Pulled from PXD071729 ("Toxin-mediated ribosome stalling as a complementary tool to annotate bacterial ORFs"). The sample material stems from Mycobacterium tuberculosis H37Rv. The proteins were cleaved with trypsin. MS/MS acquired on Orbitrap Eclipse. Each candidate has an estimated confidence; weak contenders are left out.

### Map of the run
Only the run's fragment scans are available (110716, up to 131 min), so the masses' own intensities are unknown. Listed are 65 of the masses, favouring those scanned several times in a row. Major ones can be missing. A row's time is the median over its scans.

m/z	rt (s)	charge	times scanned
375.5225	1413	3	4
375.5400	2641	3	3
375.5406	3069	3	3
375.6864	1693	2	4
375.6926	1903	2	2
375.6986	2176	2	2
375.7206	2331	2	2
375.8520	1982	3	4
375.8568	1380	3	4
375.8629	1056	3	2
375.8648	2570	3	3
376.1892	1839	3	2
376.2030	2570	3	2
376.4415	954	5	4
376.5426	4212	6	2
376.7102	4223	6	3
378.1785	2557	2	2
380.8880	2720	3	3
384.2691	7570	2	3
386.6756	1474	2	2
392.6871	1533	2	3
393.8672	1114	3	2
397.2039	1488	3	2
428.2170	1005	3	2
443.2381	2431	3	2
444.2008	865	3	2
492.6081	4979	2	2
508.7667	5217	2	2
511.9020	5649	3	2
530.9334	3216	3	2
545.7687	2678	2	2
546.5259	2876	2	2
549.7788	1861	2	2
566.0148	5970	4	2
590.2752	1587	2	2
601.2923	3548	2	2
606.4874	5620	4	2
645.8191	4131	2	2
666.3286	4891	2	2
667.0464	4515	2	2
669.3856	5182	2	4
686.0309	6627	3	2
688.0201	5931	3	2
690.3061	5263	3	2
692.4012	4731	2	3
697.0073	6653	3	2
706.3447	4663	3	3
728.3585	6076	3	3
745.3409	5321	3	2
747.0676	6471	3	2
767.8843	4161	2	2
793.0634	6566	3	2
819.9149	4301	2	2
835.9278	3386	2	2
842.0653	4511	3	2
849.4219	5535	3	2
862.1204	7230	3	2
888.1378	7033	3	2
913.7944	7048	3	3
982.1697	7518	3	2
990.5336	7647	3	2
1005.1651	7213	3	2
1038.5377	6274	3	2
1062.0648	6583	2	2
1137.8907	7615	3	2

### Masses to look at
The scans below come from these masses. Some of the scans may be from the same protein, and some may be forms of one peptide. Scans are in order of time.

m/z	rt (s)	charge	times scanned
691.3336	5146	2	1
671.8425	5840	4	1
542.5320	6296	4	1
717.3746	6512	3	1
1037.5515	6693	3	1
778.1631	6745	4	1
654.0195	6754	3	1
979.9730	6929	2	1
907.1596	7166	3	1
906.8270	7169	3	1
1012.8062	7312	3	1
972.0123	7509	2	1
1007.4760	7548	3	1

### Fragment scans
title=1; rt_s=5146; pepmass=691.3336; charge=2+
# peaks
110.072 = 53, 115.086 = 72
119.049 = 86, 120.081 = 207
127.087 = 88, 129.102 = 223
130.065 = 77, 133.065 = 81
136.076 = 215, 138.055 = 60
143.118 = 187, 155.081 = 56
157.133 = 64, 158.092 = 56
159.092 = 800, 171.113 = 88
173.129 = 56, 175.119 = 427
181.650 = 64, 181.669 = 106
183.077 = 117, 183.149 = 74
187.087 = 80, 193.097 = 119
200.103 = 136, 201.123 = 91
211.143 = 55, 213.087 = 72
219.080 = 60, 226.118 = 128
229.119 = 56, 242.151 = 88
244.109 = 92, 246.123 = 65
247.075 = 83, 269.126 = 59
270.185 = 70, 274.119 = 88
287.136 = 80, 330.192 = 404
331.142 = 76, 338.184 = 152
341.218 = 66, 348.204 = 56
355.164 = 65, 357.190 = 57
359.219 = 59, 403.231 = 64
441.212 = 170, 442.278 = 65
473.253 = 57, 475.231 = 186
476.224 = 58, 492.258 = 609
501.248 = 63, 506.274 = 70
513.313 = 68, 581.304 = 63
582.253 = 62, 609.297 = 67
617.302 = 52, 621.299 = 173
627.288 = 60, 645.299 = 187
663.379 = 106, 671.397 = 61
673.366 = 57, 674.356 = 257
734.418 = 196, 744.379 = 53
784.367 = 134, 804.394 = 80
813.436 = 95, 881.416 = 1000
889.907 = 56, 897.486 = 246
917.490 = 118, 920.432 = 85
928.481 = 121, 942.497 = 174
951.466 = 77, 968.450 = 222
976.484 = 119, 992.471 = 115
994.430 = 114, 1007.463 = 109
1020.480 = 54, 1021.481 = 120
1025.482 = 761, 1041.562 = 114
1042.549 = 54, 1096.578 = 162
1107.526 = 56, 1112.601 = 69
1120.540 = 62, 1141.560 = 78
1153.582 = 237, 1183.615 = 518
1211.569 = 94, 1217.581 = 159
Interpreted peaks:
y1 +R 175.119
y2 +Y 338.184
y4 +PG 492.258
y5 +E 621.299
y6 +Y 784.367
y7 +P 881.416
y7²⁺ 441.212
y8 +S 968.450
b2 +GL 171.113
b3 +W 357.190
b5 +GS 501.248
y1-NH3 158.092
y4-NH3 475.231
y9-H2O 1007.463
a2 143.118
a5 473.253
internal-WGS 331.142
Imm-Y 136.076
Imm-W 159.092
Suggested sequence: GLWGSPYEPGYR - near certain
From: Probable inactive lipase Rv1592c (Rv1592c, P9WK89) (or a close relative)
Likely co-fragmented peptide: AQSAQYAFILDR (2+, m/z 691.86): b2 200.103, b3 287.136, y3 403.231, y6 734.418, y7 897.486, y9 1096.578, y10 1183.615

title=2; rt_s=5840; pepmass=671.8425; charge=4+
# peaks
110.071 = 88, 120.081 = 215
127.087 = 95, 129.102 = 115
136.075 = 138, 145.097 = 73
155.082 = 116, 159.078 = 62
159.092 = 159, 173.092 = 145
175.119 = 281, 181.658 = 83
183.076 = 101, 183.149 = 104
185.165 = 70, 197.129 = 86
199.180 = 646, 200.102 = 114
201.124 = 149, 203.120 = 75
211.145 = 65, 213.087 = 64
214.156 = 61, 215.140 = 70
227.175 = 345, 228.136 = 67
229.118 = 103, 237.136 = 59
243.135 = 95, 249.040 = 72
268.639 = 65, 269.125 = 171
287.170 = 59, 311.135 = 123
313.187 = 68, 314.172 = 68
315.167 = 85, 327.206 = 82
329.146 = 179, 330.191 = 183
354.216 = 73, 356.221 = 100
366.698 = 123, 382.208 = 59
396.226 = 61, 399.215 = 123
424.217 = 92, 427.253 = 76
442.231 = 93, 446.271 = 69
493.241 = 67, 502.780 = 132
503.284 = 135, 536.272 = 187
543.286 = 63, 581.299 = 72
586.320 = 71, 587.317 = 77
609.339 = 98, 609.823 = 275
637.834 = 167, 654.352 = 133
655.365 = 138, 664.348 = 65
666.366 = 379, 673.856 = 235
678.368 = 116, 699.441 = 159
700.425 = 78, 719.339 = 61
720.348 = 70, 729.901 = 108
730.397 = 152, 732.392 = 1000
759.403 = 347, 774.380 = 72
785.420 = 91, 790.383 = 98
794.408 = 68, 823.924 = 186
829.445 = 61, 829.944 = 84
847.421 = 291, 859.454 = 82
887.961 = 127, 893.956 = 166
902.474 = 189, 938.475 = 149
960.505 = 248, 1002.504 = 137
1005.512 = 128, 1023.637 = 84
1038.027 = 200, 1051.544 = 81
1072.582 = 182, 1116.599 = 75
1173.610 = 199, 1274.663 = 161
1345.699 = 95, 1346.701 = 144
Interpreted peaks:
y1 +R 175.119
y8 1005.512
y9²⁺ +R 581.299
y10²⁺ +G 609.823
y11²⁺ +I 666.366
y12²⁺ +W 759.403
y13²⁺ +E 823.924
y14²⁺ +A 859.454
y15²⁺ +G 887.961
y16²⁺ +T 938.475
y18²⁺ +GA 1002.504
y19²⁺ +A 1038.027
b2 +VE 229.118
a2 201.124
internal-AGA 200.102
internal-PGN 269.125
internal-LAGA 313.187
internal-PGNL 382.208
Imm-H 110.071
Imm-W 159.092
Suggested sequence: VEPGNLAGATGAEWIGRPPHEELQR - near certain
From: Probable inactive lipase Rv1592c (Rv1592c, P9WK89) (or a close relative)

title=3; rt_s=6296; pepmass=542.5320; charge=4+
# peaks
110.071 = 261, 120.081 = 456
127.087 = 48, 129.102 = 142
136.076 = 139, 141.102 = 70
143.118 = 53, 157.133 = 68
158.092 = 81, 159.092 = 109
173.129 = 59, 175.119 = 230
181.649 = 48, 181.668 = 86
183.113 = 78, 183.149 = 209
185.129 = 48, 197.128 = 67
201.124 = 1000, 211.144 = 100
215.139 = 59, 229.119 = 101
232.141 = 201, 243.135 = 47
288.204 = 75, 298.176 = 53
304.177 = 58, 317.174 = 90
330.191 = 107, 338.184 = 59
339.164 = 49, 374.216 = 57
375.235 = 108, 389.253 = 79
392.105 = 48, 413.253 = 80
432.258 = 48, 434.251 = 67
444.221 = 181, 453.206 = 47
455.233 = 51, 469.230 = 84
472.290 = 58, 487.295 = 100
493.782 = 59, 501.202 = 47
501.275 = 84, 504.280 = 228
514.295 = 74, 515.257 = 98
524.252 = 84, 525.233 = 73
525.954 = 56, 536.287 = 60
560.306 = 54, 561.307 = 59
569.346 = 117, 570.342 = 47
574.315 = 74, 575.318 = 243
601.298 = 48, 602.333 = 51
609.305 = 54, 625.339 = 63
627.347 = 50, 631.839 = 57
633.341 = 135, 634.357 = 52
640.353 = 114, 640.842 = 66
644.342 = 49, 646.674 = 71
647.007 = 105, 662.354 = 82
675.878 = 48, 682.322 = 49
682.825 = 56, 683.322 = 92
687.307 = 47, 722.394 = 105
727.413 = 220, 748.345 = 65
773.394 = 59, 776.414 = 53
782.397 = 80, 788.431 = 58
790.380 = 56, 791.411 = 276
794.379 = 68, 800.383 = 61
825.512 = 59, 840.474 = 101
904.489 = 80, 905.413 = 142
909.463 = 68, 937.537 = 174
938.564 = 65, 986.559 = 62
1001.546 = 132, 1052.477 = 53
Interpreted peaks:
y1 +R 175.119
y2 +L 288.204
y3 +T 389.253
y4 +M(ox) 536.287
y5 +P 633.341
y5²⁺ 317.174
y7 +SA 791.411
y8 +L 904.489
y9 +P 1001.546
y9²⁺ 501.275
y17³⁺ 646.674
b2 +DL 229.119
y1-NH3 158.092
y4-CH4SO 472.290
y5-CH4SO 569.346
y7-CH4SO 727.413
y7-H2O 773.394
a2 201.124
internal-PLS 298.176
internal-SLH 338.184
Imm-H 110.071
Imm-F 120.081
y17³⁺ M+1 647.007
Suggested sequence: DLFSEHVSLHPLSAPM(ox)TLR at M+1 - near certain
From: Probable inactive lipase Rv1592c (Rv1592c, P9WK89) (or a close relative)

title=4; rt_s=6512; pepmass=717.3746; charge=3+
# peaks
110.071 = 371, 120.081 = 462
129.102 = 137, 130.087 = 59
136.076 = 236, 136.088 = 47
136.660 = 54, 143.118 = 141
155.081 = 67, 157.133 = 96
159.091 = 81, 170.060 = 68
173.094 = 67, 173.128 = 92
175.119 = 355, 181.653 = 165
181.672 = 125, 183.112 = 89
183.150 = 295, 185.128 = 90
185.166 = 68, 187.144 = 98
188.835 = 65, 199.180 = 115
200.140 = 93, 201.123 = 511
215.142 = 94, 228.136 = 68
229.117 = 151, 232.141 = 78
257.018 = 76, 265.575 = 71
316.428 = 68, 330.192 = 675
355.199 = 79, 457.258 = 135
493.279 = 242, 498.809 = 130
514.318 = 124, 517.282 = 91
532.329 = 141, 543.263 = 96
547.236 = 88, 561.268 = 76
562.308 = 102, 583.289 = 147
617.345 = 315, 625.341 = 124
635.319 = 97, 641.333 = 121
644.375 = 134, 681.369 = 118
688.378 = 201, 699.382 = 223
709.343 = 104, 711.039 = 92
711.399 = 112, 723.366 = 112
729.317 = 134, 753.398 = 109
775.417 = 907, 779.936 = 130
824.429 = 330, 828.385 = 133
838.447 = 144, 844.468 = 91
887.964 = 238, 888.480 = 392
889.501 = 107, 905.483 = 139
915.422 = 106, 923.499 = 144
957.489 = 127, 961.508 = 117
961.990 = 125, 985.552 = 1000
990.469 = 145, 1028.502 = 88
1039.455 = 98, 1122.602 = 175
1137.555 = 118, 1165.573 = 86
Interpreted peaks:
y1 +R 175.119
y5 617.345
y6 +A 688.378
y7 +S 775.417
y8 +L 888.480
y9 +P 985.552
y9²⁺ 493.279
y10 +H 1122.602
y13²⁺ +VSL 711.399
y14²⁺ +H 779.936
y16²⁺ +SE 887.964
y17²⁺ +F 961.508
y17³⁺ 641.333
b2 +DL 229.117
b6 729.317
b7 +V 828.385
b8 +S 915.422
b9 +L 1028.502
b10 +H 1165.573
b10²⁺ 583.289
a2 201.123
Imm-H 110.071
Imm-F 120.081
Suggested sequence: DLFSEHVSLHPLSAPMTLR - near certain
From: Probable inactive lipase Rv1592c (Rv1592c, P9WK89) (or a close relative)

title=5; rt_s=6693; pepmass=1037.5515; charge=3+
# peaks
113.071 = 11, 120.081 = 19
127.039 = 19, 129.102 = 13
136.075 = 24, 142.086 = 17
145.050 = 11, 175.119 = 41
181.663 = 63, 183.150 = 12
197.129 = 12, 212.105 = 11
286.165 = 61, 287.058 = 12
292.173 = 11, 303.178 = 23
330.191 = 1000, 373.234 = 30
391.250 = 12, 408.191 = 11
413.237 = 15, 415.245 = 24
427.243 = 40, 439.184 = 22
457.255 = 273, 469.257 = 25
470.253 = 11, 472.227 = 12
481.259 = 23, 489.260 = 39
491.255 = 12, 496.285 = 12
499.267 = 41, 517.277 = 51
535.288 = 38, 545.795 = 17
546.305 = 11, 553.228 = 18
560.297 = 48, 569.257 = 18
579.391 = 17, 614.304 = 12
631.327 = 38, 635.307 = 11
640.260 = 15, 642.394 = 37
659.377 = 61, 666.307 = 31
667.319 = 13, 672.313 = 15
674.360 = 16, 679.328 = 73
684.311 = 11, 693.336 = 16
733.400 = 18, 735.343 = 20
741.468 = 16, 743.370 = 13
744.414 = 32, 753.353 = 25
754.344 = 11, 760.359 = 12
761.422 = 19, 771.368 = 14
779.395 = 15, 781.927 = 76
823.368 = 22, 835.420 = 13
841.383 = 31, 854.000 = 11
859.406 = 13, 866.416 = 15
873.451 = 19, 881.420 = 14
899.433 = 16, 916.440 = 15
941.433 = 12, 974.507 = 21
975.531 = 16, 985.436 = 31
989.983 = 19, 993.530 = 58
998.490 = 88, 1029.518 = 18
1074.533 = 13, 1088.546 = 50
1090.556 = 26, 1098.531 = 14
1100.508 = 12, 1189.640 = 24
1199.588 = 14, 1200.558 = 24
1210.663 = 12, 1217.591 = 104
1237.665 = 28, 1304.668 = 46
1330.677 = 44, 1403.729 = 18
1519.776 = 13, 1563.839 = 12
Interpreted peaks:
y1 +R 175.119
y6 642.394
y7 +V 741.468
y14²⁺ 733.400
y15²⁺ +P 781.927
y22²⁺ 1217.591
b5 579.391
b9 993.530
b10²⁺ +P 545.795
b11 +F 1237.665
b2-NH3²⁺ 120.081
b7-H2O²⁺ 373.234
b9-H2O 975.531
Imm-Y 136.075
Suggested sequence: VRPLLPSDDPFYFPPAGYQHAVPGTVLR at M+1 - likely
From: Probable inactive lipase Rv1592c (Rv1592c, P9WK89) (or a close relative), if the peptide is right

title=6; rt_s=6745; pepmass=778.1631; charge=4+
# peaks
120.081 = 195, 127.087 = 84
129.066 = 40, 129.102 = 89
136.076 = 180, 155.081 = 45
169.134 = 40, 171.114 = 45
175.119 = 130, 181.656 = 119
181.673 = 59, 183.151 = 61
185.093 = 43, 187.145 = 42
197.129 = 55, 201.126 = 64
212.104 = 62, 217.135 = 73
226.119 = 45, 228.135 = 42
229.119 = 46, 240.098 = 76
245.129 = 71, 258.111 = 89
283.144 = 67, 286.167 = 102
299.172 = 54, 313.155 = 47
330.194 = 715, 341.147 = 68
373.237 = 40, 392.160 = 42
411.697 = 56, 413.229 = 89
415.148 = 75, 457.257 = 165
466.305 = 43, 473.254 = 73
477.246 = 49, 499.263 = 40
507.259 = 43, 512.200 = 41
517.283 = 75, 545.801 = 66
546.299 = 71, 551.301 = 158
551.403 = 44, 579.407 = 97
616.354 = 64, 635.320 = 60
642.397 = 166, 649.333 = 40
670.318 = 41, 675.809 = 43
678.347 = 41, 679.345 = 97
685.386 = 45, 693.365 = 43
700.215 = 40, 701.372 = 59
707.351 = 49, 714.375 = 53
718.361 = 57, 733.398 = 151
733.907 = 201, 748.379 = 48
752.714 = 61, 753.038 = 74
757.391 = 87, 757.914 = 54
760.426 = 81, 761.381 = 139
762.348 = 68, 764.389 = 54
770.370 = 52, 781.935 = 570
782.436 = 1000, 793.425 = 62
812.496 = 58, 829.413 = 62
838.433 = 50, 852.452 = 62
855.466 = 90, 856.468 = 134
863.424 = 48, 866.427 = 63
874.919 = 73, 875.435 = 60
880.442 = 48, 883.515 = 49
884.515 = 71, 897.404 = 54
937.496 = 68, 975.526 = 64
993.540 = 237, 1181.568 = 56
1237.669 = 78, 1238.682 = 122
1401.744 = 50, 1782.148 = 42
Interpreted peaks:
y1 +R 175.119
y6 642.397
y8 +AV 812.496
y14²⁺ 733.398
y15²⁺ +P 781.935
y16²⁺ +F 855.466
y26⁴⁺ 714.375
b4 466.305
b5 +L 579.407
b9 993.540
b10²⁺ +P 545.801
b11 +F 1237.669
b2-NH3²⁺ 120.081
b7-H2O²⁺ 373.237
b9-H2O 975.526
a5 551.403
internal-PAG 226.119
internal-PSDD 415.148
internal-PSDDP 512.200
Imm-Y 136.076
b10²⁺ M+1 546.299
y15²⁺ M+1 782.436
Suggested sequence: VRPLLPSDDPFYFPPAGYQHAVPGTVLR - very likely
From: Probable inactive lipase Rv1592c (Rv1592c, P9WK89) (or a close relative)

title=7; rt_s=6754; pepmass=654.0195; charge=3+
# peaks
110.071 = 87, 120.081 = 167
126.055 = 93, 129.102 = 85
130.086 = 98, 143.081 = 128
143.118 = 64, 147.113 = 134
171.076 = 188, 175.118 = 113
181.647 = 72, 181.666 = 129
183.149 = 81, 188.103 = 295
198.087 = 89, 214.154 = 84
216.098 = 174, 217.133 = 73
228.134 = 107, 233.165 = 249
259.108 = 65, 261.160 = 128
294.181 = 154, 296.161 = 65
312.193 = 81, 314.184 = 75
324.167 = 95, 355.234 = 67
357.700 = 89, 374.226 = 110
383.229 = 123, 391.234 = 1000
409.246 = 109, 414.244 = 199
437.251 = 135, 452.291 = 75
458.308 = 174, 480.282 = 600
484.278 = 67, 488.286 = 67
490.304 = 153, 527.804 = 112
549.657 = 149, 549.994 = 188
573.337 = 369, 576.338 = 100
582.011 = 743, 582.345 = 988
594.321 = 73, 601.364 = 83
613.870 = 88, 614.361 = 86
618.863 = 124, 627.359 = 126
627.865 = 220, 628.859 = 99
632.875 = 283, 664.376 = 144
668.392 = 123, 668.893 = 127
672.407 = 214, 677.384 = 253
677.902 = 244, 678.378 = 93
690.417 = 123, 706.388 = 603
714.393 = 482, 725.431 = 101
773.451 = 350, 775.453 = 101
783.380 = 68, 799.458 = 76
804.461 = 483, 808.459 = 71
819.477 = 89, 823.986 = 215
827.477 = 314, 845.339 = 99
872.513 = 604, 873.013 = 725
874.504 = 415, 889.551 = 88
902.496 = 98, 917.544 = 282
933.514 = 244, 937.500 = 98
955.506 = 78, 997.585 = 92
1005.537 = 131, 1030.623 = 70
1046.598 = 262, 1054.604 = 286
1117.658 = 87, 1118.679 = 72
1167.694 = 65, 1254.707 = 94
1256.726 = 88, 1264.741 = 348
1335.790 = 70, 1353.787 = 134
Interpreted peaks:
y1 +R 175.118
y4 +AVI 458.308
y5 +D 573.337
y6 +V 672.407
y7 +T 773.451
y8 +T 874.504
y9 +M 1005.537
b3 +QLL 355.234
b4 +E 484.278
b6 +QL 725.431
b8 +TE 955.506
b5-H2O 594.321
b7-H2O 808.459
b8-H2O 937.500
a2 214.154
Suggested sequence: QLLEQLTEMTTVDAVIR - very likely
From: Probable inactive lipase Rv1592c (Rv1592c, P9WK89) (or a close relative)
Likely co-fragmented peptide: NTPPTLAPIGGILSHVPFK (3+, m/z 653.71): y1 147.113, b2 216.098, y2 294.181, y3 391.234, y4 490.304, y5 627.359, y6 714.393, y7 827.477, y9 997.585, y10 1054.604, y11 1167.694, y12 1264.741

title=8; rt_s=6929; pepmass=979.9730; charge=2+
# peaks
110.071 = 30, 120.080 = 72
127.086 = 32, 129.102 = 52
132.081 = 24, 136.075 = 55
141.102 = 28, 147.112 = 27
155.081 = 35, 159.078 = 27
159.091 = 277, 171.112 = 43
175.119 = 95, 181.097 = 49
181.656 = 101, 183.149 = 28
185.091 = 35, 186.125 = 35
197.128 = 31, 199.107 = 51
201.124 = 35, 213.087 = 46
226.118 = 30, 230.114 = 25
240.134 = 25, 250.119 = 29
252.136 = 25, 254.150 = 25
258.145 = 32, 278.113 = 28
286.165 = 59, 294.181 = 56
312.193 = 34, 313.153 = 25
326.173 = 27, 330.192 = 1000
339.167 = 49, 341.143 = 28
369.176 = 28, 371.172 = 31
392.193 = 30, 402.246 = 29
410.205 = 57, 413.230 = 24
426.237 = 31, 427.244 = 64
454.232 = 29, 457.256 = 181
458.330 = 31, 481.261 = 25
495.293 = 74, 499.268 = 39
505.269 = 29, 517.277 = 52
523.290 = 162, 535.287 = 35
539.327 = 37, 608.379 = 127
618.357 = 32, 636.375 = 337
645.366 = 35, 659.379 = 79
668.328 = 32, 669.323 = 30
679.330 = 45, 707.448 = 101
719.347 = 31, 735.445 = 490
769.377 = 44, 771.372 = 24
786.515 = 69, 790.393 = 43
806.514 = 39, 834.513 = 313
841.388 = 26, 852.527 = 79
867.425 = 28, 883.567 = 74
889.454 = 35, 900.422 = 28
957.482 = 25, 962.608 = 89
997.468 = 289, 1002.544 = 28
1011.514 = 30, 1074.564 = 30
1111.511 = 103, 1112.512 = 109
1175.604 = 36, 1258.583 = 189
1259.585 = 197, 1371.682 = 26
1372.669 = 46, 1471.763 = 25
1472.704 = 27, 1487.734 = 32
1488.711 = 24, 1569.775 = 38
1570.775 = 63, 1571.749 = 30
Interpreted peaks:
y1 +R 175.119
y5 505.269
y6 +Y 668.328
y7 +T 769.377
y8 +M 900.422
y9 +P 997.468
y10 +N 1111.511
y11 +F 1258.583
y12 +I 1371.682
y13 +T 1472.704
y14 +P 1569.775
b2-H2O 185.091
b3-H2O 371.172
Imm-F 120.080
Imm-Y 136.075
Imm-W 159.091
y10 M+1 1112.512
y11 M+1 1259.585
y14 M+1 1570.775
Suggested sequence: TTWPTIFNPMTYAGMAR at M+1 - near certain
From: Probable inactive lipase Rv1592c (Rv1592c, P9WK89) (or a close relative)

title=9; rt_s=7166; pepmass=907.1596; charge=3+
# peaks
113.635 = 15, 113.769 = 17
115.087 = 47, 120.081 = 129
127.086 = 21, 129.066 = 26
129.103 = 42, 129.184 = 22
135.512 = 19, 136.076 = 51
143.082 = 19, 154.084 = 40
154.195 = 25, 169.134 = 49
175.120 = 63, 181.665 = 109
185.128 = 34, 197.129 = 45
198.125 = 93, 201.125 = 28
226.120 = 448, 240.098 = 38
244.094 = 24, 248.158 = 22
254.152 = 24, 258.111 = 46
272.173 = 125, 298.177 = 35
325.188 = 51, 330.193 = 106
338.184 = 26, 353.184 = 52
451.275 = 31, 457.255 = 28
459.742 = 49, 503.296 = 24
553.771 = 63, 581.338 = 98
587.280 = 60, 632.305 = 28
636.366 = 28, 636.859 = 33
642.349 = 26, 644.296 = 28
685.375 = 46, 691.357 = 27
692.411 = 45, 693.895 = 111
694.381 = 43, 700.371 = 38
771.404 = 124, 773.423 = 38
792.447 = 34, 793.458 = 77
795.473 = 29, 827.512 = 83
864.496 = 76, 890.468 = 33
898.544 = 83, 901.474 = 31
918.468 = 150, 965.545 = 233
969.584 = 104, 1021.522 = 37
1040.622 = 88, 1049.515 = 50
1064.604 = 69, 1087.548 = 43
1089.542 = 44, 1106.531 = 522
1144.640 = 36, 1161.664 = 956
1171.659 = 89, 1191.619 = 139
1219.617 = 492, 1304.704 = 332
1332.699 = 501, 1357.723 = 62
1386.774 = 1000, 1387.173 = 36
Interpreted peaks:
y1 +R 175.120
y2 +Y 338.184
y5 +QLL 692.411
y6 +T 793.458
y7 +A 864.496
y8 +T 965.545
y9 +V 1064.604
y10 +P 1161.664
y10²⁺ 581.338
y12 +PQ 1386.774
y12²⁺ 693.895
b5 587.280
b6 +L 700.371
b7 +A 771.404
b8 +F 918.468
b8²⁺ 459.742
b9 +M 1049.515
b10 +G 1106.531
b10²⁺ 553.771
b11 +L 1219.617
b12 +I 1332.699
y10-NH3 1144.640
y11-H2O²⁺ 636.366
y11-NH3²⁺ 636.859
y12-NH3²⁺ 685.375
y21-H2O²⁺ 1171.659
a9 1021.522
a11 1191.619
a12 1304.704
internal-PV-CO 169.134
internal-LA 185.128
internal-PV 197.129
internal-PQ-CO 198.125
internal-VT 201.125
internal-PQ 226.120
internal-PVT 298.177
internal-QPV 325.188
Imm-F 120.081
Imm-Y 136.076
Suggested sequence: SRDVELAFMGLIPQPVTATQLLYR at M+1 - near certain
From: Probable inactive lipase Rv1592c (Rv1592c, P9WK89) (or a close relative)

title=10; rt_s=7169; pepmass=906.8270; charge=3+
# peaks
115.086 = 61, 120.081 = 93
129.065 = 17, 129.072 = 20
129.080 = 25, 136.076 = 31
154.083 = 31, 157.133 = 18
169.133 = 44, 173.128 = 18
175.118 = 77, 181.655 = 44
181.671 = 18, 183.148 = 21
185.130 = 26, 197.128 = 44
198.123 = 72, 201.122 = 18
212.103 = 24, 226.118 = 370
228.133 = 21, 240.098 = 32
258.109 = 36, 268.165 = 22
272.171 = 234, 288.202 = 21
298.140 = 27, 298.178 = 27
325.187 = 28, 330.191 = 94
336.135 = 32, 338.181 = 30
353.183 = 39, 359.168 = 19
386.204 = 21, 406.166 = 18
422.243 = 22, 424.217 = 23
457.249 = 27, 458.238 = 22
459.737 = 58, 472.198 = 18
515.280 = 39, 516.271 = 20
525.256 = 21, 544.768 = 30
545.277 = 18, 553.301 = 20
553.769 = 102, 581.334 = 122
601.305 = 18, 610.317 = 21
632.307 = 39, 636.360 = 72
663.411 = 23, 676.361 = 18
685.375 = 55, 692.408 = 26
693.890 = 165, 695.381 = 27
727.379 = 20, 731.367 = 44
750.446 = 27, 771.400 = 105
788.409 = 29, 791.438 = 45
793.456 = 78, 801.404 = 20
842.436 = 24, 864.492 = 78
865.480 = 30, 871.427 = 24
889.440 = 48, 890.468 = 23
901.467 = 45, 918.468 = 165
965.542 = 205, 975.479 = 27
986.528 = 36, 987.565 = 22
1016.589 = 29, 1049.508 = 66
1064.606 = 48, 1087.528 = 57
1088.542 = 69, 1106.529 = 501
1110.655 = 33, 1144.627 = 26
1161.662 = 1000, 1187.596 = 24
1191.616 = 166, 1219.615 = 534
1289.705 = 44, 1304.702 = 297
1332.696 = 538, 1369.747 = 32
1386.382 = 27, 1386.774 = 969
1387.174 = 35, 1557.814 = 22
Interpreted peaks:
y1 +R 175.118
y2 +Y 338.181
y5 +QLL 692.408
y6 +T 793.456
y7 +A 864.492
y8 +T 965.542
y9 +V 1064.606
y10 +P 1161.662
y10²⁺ 581.334
y12 +PQ 1386.774
y12²⁺ 693.890
b3 +SRD 359.168
b4 +V 458.238
b7 +ELA 771.400
b7²⁺ 386.204
b8 +F 918.468
b8²⁺ 459.737
b9 +M 1049.508
b9²⁺ 525.256
b10 +G 1106.529
b10²⁺ 553.769
b11 +L 1219.615
b11²⁺ 610.317
b12 +I 1332.696
b14 +PQ 1557.814
y10-NH3 1144.627
y11-H2O²⁺ 636.360
y12-NH3 1369.747
y12-NH3²⁺ 685.375
b10-H2O²⁺ 544.768
b11-H2O²⁺ 601.305
a8 890.468
a11 1191.616
a12 1304.702
internal-LA-CO 157.133
internal-PV-CO 169.133
internal-VT-CO 173.128
internal-LA 185.130
internal-PV 197.128
internal-PQ-CO 198.123
internal-VT 201.122
internal-PQ 226.118
internal-PVT 298.178
internal-QPV 325.187
internal-FMG 336.135
Imm-F 120.081
Imm-Y 136.076
Suggested sequence: SRDVELAFMGLIPQPVTATQLLYR - near certain
From: Probable inactive lipase Rv1592c (Rv1592c, P9WK89) (or a close relative)

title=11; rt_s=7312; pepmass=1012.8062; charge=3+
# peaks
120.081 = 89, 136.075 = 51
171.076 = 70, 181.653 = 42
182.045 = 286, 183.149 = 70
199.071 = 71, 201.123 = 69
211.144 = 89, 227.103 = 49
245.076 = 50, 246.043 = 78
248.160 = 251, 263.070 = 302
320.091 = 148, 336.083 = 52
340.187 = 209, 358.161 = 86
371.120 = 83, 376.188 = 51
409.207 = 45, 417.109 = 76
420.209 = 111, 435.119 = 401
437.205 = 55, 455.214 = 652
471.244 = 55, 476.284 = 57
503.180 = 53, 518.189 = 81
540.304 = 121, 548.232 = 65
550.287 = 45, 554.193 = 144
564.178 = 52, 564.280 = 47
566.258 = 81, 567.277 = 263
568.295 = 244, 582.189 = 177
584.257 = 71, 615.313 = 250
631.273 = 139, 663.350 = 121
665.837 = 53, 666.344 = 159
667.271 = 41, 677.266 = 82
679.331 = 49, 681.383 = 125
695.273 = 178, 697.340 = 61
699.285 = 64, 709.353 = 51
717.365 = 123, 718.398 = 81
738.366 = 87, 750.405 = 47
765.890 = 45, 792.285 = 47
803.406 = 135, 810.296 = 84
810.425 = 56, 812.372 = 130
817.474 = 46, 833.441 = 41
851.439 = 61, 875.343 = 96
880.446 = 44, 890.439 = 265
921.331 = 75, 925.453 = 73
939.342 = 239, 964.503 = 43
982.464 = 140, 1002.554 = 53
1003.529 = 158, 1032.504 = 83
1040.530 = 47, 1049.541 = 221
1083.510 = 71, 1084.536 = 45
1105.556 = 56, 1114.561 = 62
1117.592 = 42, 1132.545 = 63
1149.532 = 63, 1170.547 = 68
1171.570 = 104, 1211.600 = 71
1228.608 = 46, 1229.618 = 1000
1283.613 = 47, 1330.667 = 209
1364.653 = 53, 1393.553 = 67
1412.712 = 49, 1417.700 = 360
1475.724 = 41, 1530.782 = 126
Interpreted peaks:
y2 +TK 248.160
y4 +GD 420.209
y5 +F 567.277
y6 +V 666.344
y7 +H 803.406
y8 +S 890.439
y9 +I 1003.529
y11 +PE 1229.618
y11²⁺ 615.313
y12 +T 1330.667
y12²⁺ 665.837
y13 +S 1417.700
y13²⁺ 709.353
y14 +L 1530.782
y14²⁺ 765.890
y19²⁺ 1049.541
y21²⁺ +DE 1171.570
y25³⁺ 925.453
b2 +DM(ox) 263.070
b3 +G 320.091
b4 +D 435.119
b5 +F 582.189
b6 +L 695.273
b7 +D 810.296
b8 +E 939.342
b12 1393.553
y8-NH3²⁺ 437.205
y10-H2O 1114.561
y11-H2O 1211.600
y19-H2O²⁺ 1040.530
y20-NH3²⁺ 1105.556
b2-CH4SO 199.071
b4-CH4SO 371.120
b4-H2O 417.109
b5-CH4SO 518.189
b5-H2O 564.178
b6-CH4SO 631.273
b6-H2O 677.266
b7-H2O 792.285
b8-CH4SO 875.343
b8-H2O 921.331
a5 554.193
internal-PL-CO 183.149
internal-LS 201.123
internal-PL 211.144
internal-EP 227.103
internal-DE 245.076
internal-EPL 340.187
internal-LDE 358.161
internal-DFL 376.188
internal-LDEP 455.214
internal-LEDI 471.244
internal-PEISH 564.280
internal-PLEDI 568.295
internal-PEISHV 663.350
internal-PLEDIL 681.383
Imm-F 120.081
Suggested sequence: DM(ox)GDFLDEPLEDILSTPEISHVFGDTK - near certain
From: Probable inactive lipase Rv1592c (Rv1592c, P9WK89)
Likely co-fragmented peptide: NAHPM(ox)PVLSSVVNALSAYYQDALDPM(ox)DNGQVELSTIR (4+, m/z 1012.74): y4 476.284, y7 817.474, y9 1002.554, y13 1475.724

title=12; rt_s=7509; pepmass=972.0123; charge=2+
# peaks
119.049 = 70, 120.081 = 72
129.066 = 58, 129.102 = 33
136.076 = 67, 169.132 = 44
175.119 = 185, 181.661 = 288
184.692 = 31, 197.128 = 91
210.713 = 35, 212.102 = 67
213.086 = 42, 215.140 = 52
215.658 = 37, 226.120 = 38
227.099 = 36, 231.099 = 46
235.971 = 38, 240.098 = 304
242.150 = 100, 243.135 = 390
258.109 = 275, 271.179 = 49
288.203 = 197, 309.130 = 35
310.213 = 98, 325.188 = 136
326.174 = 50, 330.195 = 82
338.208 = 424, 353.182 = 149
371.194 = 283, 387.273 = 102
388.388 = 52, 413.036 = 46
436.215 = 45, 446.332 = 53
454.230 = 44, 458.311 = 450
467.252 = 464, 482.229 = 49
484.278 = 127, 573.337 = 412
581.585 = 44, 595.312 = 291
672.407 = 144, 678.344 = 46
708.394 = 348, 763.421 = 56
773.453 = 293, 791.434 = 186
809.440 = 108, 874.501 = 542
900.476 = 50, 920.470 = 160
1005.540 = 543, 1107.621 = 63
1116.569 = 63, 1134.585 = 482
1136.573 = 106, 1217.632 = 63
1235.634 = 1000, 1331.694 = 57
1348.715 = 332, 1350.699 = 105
Against scan 7, this peptide measures about 17.03 Da lighter. Shared peaks include that scan's y1, y4, y5, y6, y7, y8 and y9. Moved by the same mass: scan 7's b3 to 338.208, b4 to 467.252, b6 to 708.394.
Interpreted peaks:
y1 +R 175.119
y2 +I 288.203
y3 +V 387.273
y4 +A 458.311
y5 +D 573.337
y6 +V 672.407
y7 +T 773.453
y8 +T 874.501
y9 +M 1005.540
y10 +E 1134.585
y11 +T 1235.634
y12 +L 1348.715
b3 +(pyro)-QLL 338.208
b4 +E 467.252
b5 +Q 595.312
b6 +L 708.394
b7 +T 809.440
y2-NH3 271.179
y10-H2O 1116.569
y11-H2O 1217.632
y12-NH3 1331.694
b7-H2O 791.434
b8-H2O 920.470
a2 197.128
a3 310.213
internal-TE-H2O 213.086
internal-LT 215.140
internal-TE 231.099
internal-EQ-H2O 240.098
internal-QL 242.150
internal-LE 243.135
internal-EQ 258.109
internal-LEQ-H2O 353.182
internal-LEQ 371.194
internal-LLEQ 484.278
Suggested sequence: (pyro)-QLLEQLTEMTTVDAVIR - near certain
From: Probable inactive lipase Rv1592c (Rv1592c, P9WK89) (or a close relative)

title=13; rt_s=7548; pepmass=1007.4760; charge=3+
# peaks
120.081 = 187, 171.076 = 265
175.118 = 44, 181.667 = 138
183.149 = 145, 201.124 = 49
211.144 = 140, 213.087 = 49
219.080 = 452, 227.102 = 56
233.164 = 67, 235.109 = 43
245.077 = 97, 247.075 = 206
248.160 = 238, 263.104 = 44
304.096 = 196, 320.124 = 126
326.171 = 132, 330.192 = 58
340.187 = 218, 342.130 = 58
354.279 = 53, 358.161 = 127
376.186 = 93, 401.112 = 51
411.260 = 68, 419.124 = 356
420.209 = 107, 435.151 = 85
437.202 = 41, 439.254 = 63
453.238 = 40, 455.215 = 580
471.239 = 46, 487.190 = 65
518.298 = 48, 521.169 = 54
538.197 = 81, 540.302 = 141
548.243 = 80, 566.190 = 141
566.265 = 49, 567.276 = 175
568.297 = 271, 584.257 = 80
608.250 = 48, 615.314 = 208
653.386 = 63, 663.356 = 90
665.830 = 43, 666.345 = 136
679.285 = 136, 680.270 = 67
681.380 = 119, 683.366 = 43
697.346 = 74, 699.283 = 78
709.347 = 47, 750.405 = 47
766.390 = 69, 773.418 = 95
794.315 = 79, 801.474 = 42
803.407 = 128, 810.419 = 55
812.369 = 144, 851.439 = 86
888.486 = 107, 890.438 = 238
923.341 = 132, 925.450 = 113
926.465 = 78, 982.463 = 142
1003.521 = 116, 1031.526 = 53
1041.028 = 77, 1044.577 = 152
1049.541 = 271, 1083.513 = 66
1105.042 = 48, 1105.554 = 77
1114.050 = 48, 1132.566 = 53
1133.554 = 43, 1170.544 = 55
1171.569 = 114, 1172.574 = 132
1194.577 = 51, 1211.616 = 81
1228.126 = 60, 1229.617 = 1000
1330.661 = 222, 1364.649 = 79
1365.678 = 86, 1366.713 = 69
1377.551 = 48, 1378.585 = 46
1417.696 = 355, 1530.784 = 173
Against scan 11, this peptide measures about 15.99 Da lighter. The peaks in common include scan 11's y12, y12²⁺, y13, y13²⁺, y14, y19²⁺, y21²⁺ and y25³⁺. Moved by the same mass: scan 11's b2 to 247.075, b3 to 304.096, b4 to 419.124, b5 to 566.190, b6 to 679.285.
Interpreted peaks:
y2 +TK 248.160
y4 +GD 420.209
y5 +F 567.276
y6 +V 666.345
y7 +H 803.407
y8 +S 890.438
y9 +I 1003.521
y10 +E 1132.566
y11 +P 1229.617
y11²⁺ 615.314
y12 +T 1330.661
y12²⁺ 665.830
y13 +S 1417.696
y13²⁺ 709.347
y14 +L 1530.784
y19²⁺ 1049.541
y20²⁺ +E 1114.050
y21²⁺ +D 1171.569
y22²⁺ +L 1228.126
y25³⁺ +GDF 925.450
b2 +DM 247.075
b3 +G 304.096
b4 +D 419.124
b5 +F 566.190
b6 +L 679.285
b8 +DE 923.341
b12 1377.551
y8-NH3²⁺ 437.202
y11-H2O 1211.616
y19-NH3²⁺ 1041.028
y20-H2O²⁺ 1105.042
y20-NH3²⁺ 1105.554
b4-H2O 401.112
a2 219.080
a5 538.197
internal-PL-CO 183.149
internal-LS 201.124
internal-PL 211.144
internal-EP 227.102
internal-DF-CO 235.109
internal-DE 245.077
internal-DF 263.104
internal-GDF 320.124
internal-EPL 340.187
internal-DEP 342.130
internal-LDE 358.161
internal-DFL 376.186
internal-LDEP 455.215
internal-PLEDI 568.297
internal-PLEDIL 681.380
Imm-F 120.081
Suggested sequence: DMGDFLDEPLEDILSTPEISHVFGDTK - near certain
From: Probable inactive lipase Rv1592c (Rv1592c, P9WK89)

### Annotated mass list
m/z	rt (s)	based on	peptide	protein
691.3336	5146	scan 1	GLWGSPYEPGYR	Rv1592c (or a close relative)
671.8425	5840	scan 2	VEPGNLAGATGAEWIGRPPHEELQR	Rv1592c (or a close relative)
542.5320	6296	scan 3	DLFSEHVSLHPLSAPM(ox)TLR at M+1	Rv1592c (or a close relative)
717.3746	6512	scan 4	DLFSEHVSLHPLSAPMTLR	Rv1592c (or a close relative)
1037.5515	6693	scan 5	VRPLLPSDDPFYFPPAGYQHAVPGTVLR at M+1 (uncertain)	Rv1592c (or a close relative), if the peptide is right
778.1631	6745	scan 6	VRPLLPSDDPFYFPPAGYQHAVPGTVLR	Rv1592c (or a close relative)
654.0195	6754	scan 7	QLLEQLTEMTTVDAVIR	Rv1592c (or a close relative)
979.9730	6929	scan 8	TTWPTIFNPMTYAGMAR at M+1	Rv1592c (or a close relative)
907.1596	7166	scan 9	SRDVELAFMGLIPQPVTATQLLYR at M+1	Rv1592c (or a close relative)
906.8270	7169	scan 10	SRDVELAFMGLIPQPVTATQLLYR	Rv1592c (or a close relative)
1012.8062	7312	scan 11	DM(ox)GDFLDEPLEDILSTPEISHVFGDTK	Rv1592c
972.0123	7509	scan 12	(pyro)-QLLEQLTEMTTVDAVIR	Rv1592c (or a close relative)
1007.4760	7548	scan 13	DMGDFLDEPLEDILSTPEISHVFGDTK	Rv1592c

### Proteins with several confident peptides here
- Scans 1, 2, 3, 4, 6, 7, 8, 9, 10, 11, 12 and 13: 8 peptides of Probable inactive lipase Rv1592c (Rv1592c, P9WK89). These scans cover residues 2-26, 28-79, 166-177, 283-299, 304-330, 375-393 and 411-427 of its 446 residues. 7 of the peptides could also come from a close relative. Scan 5 may belong here too.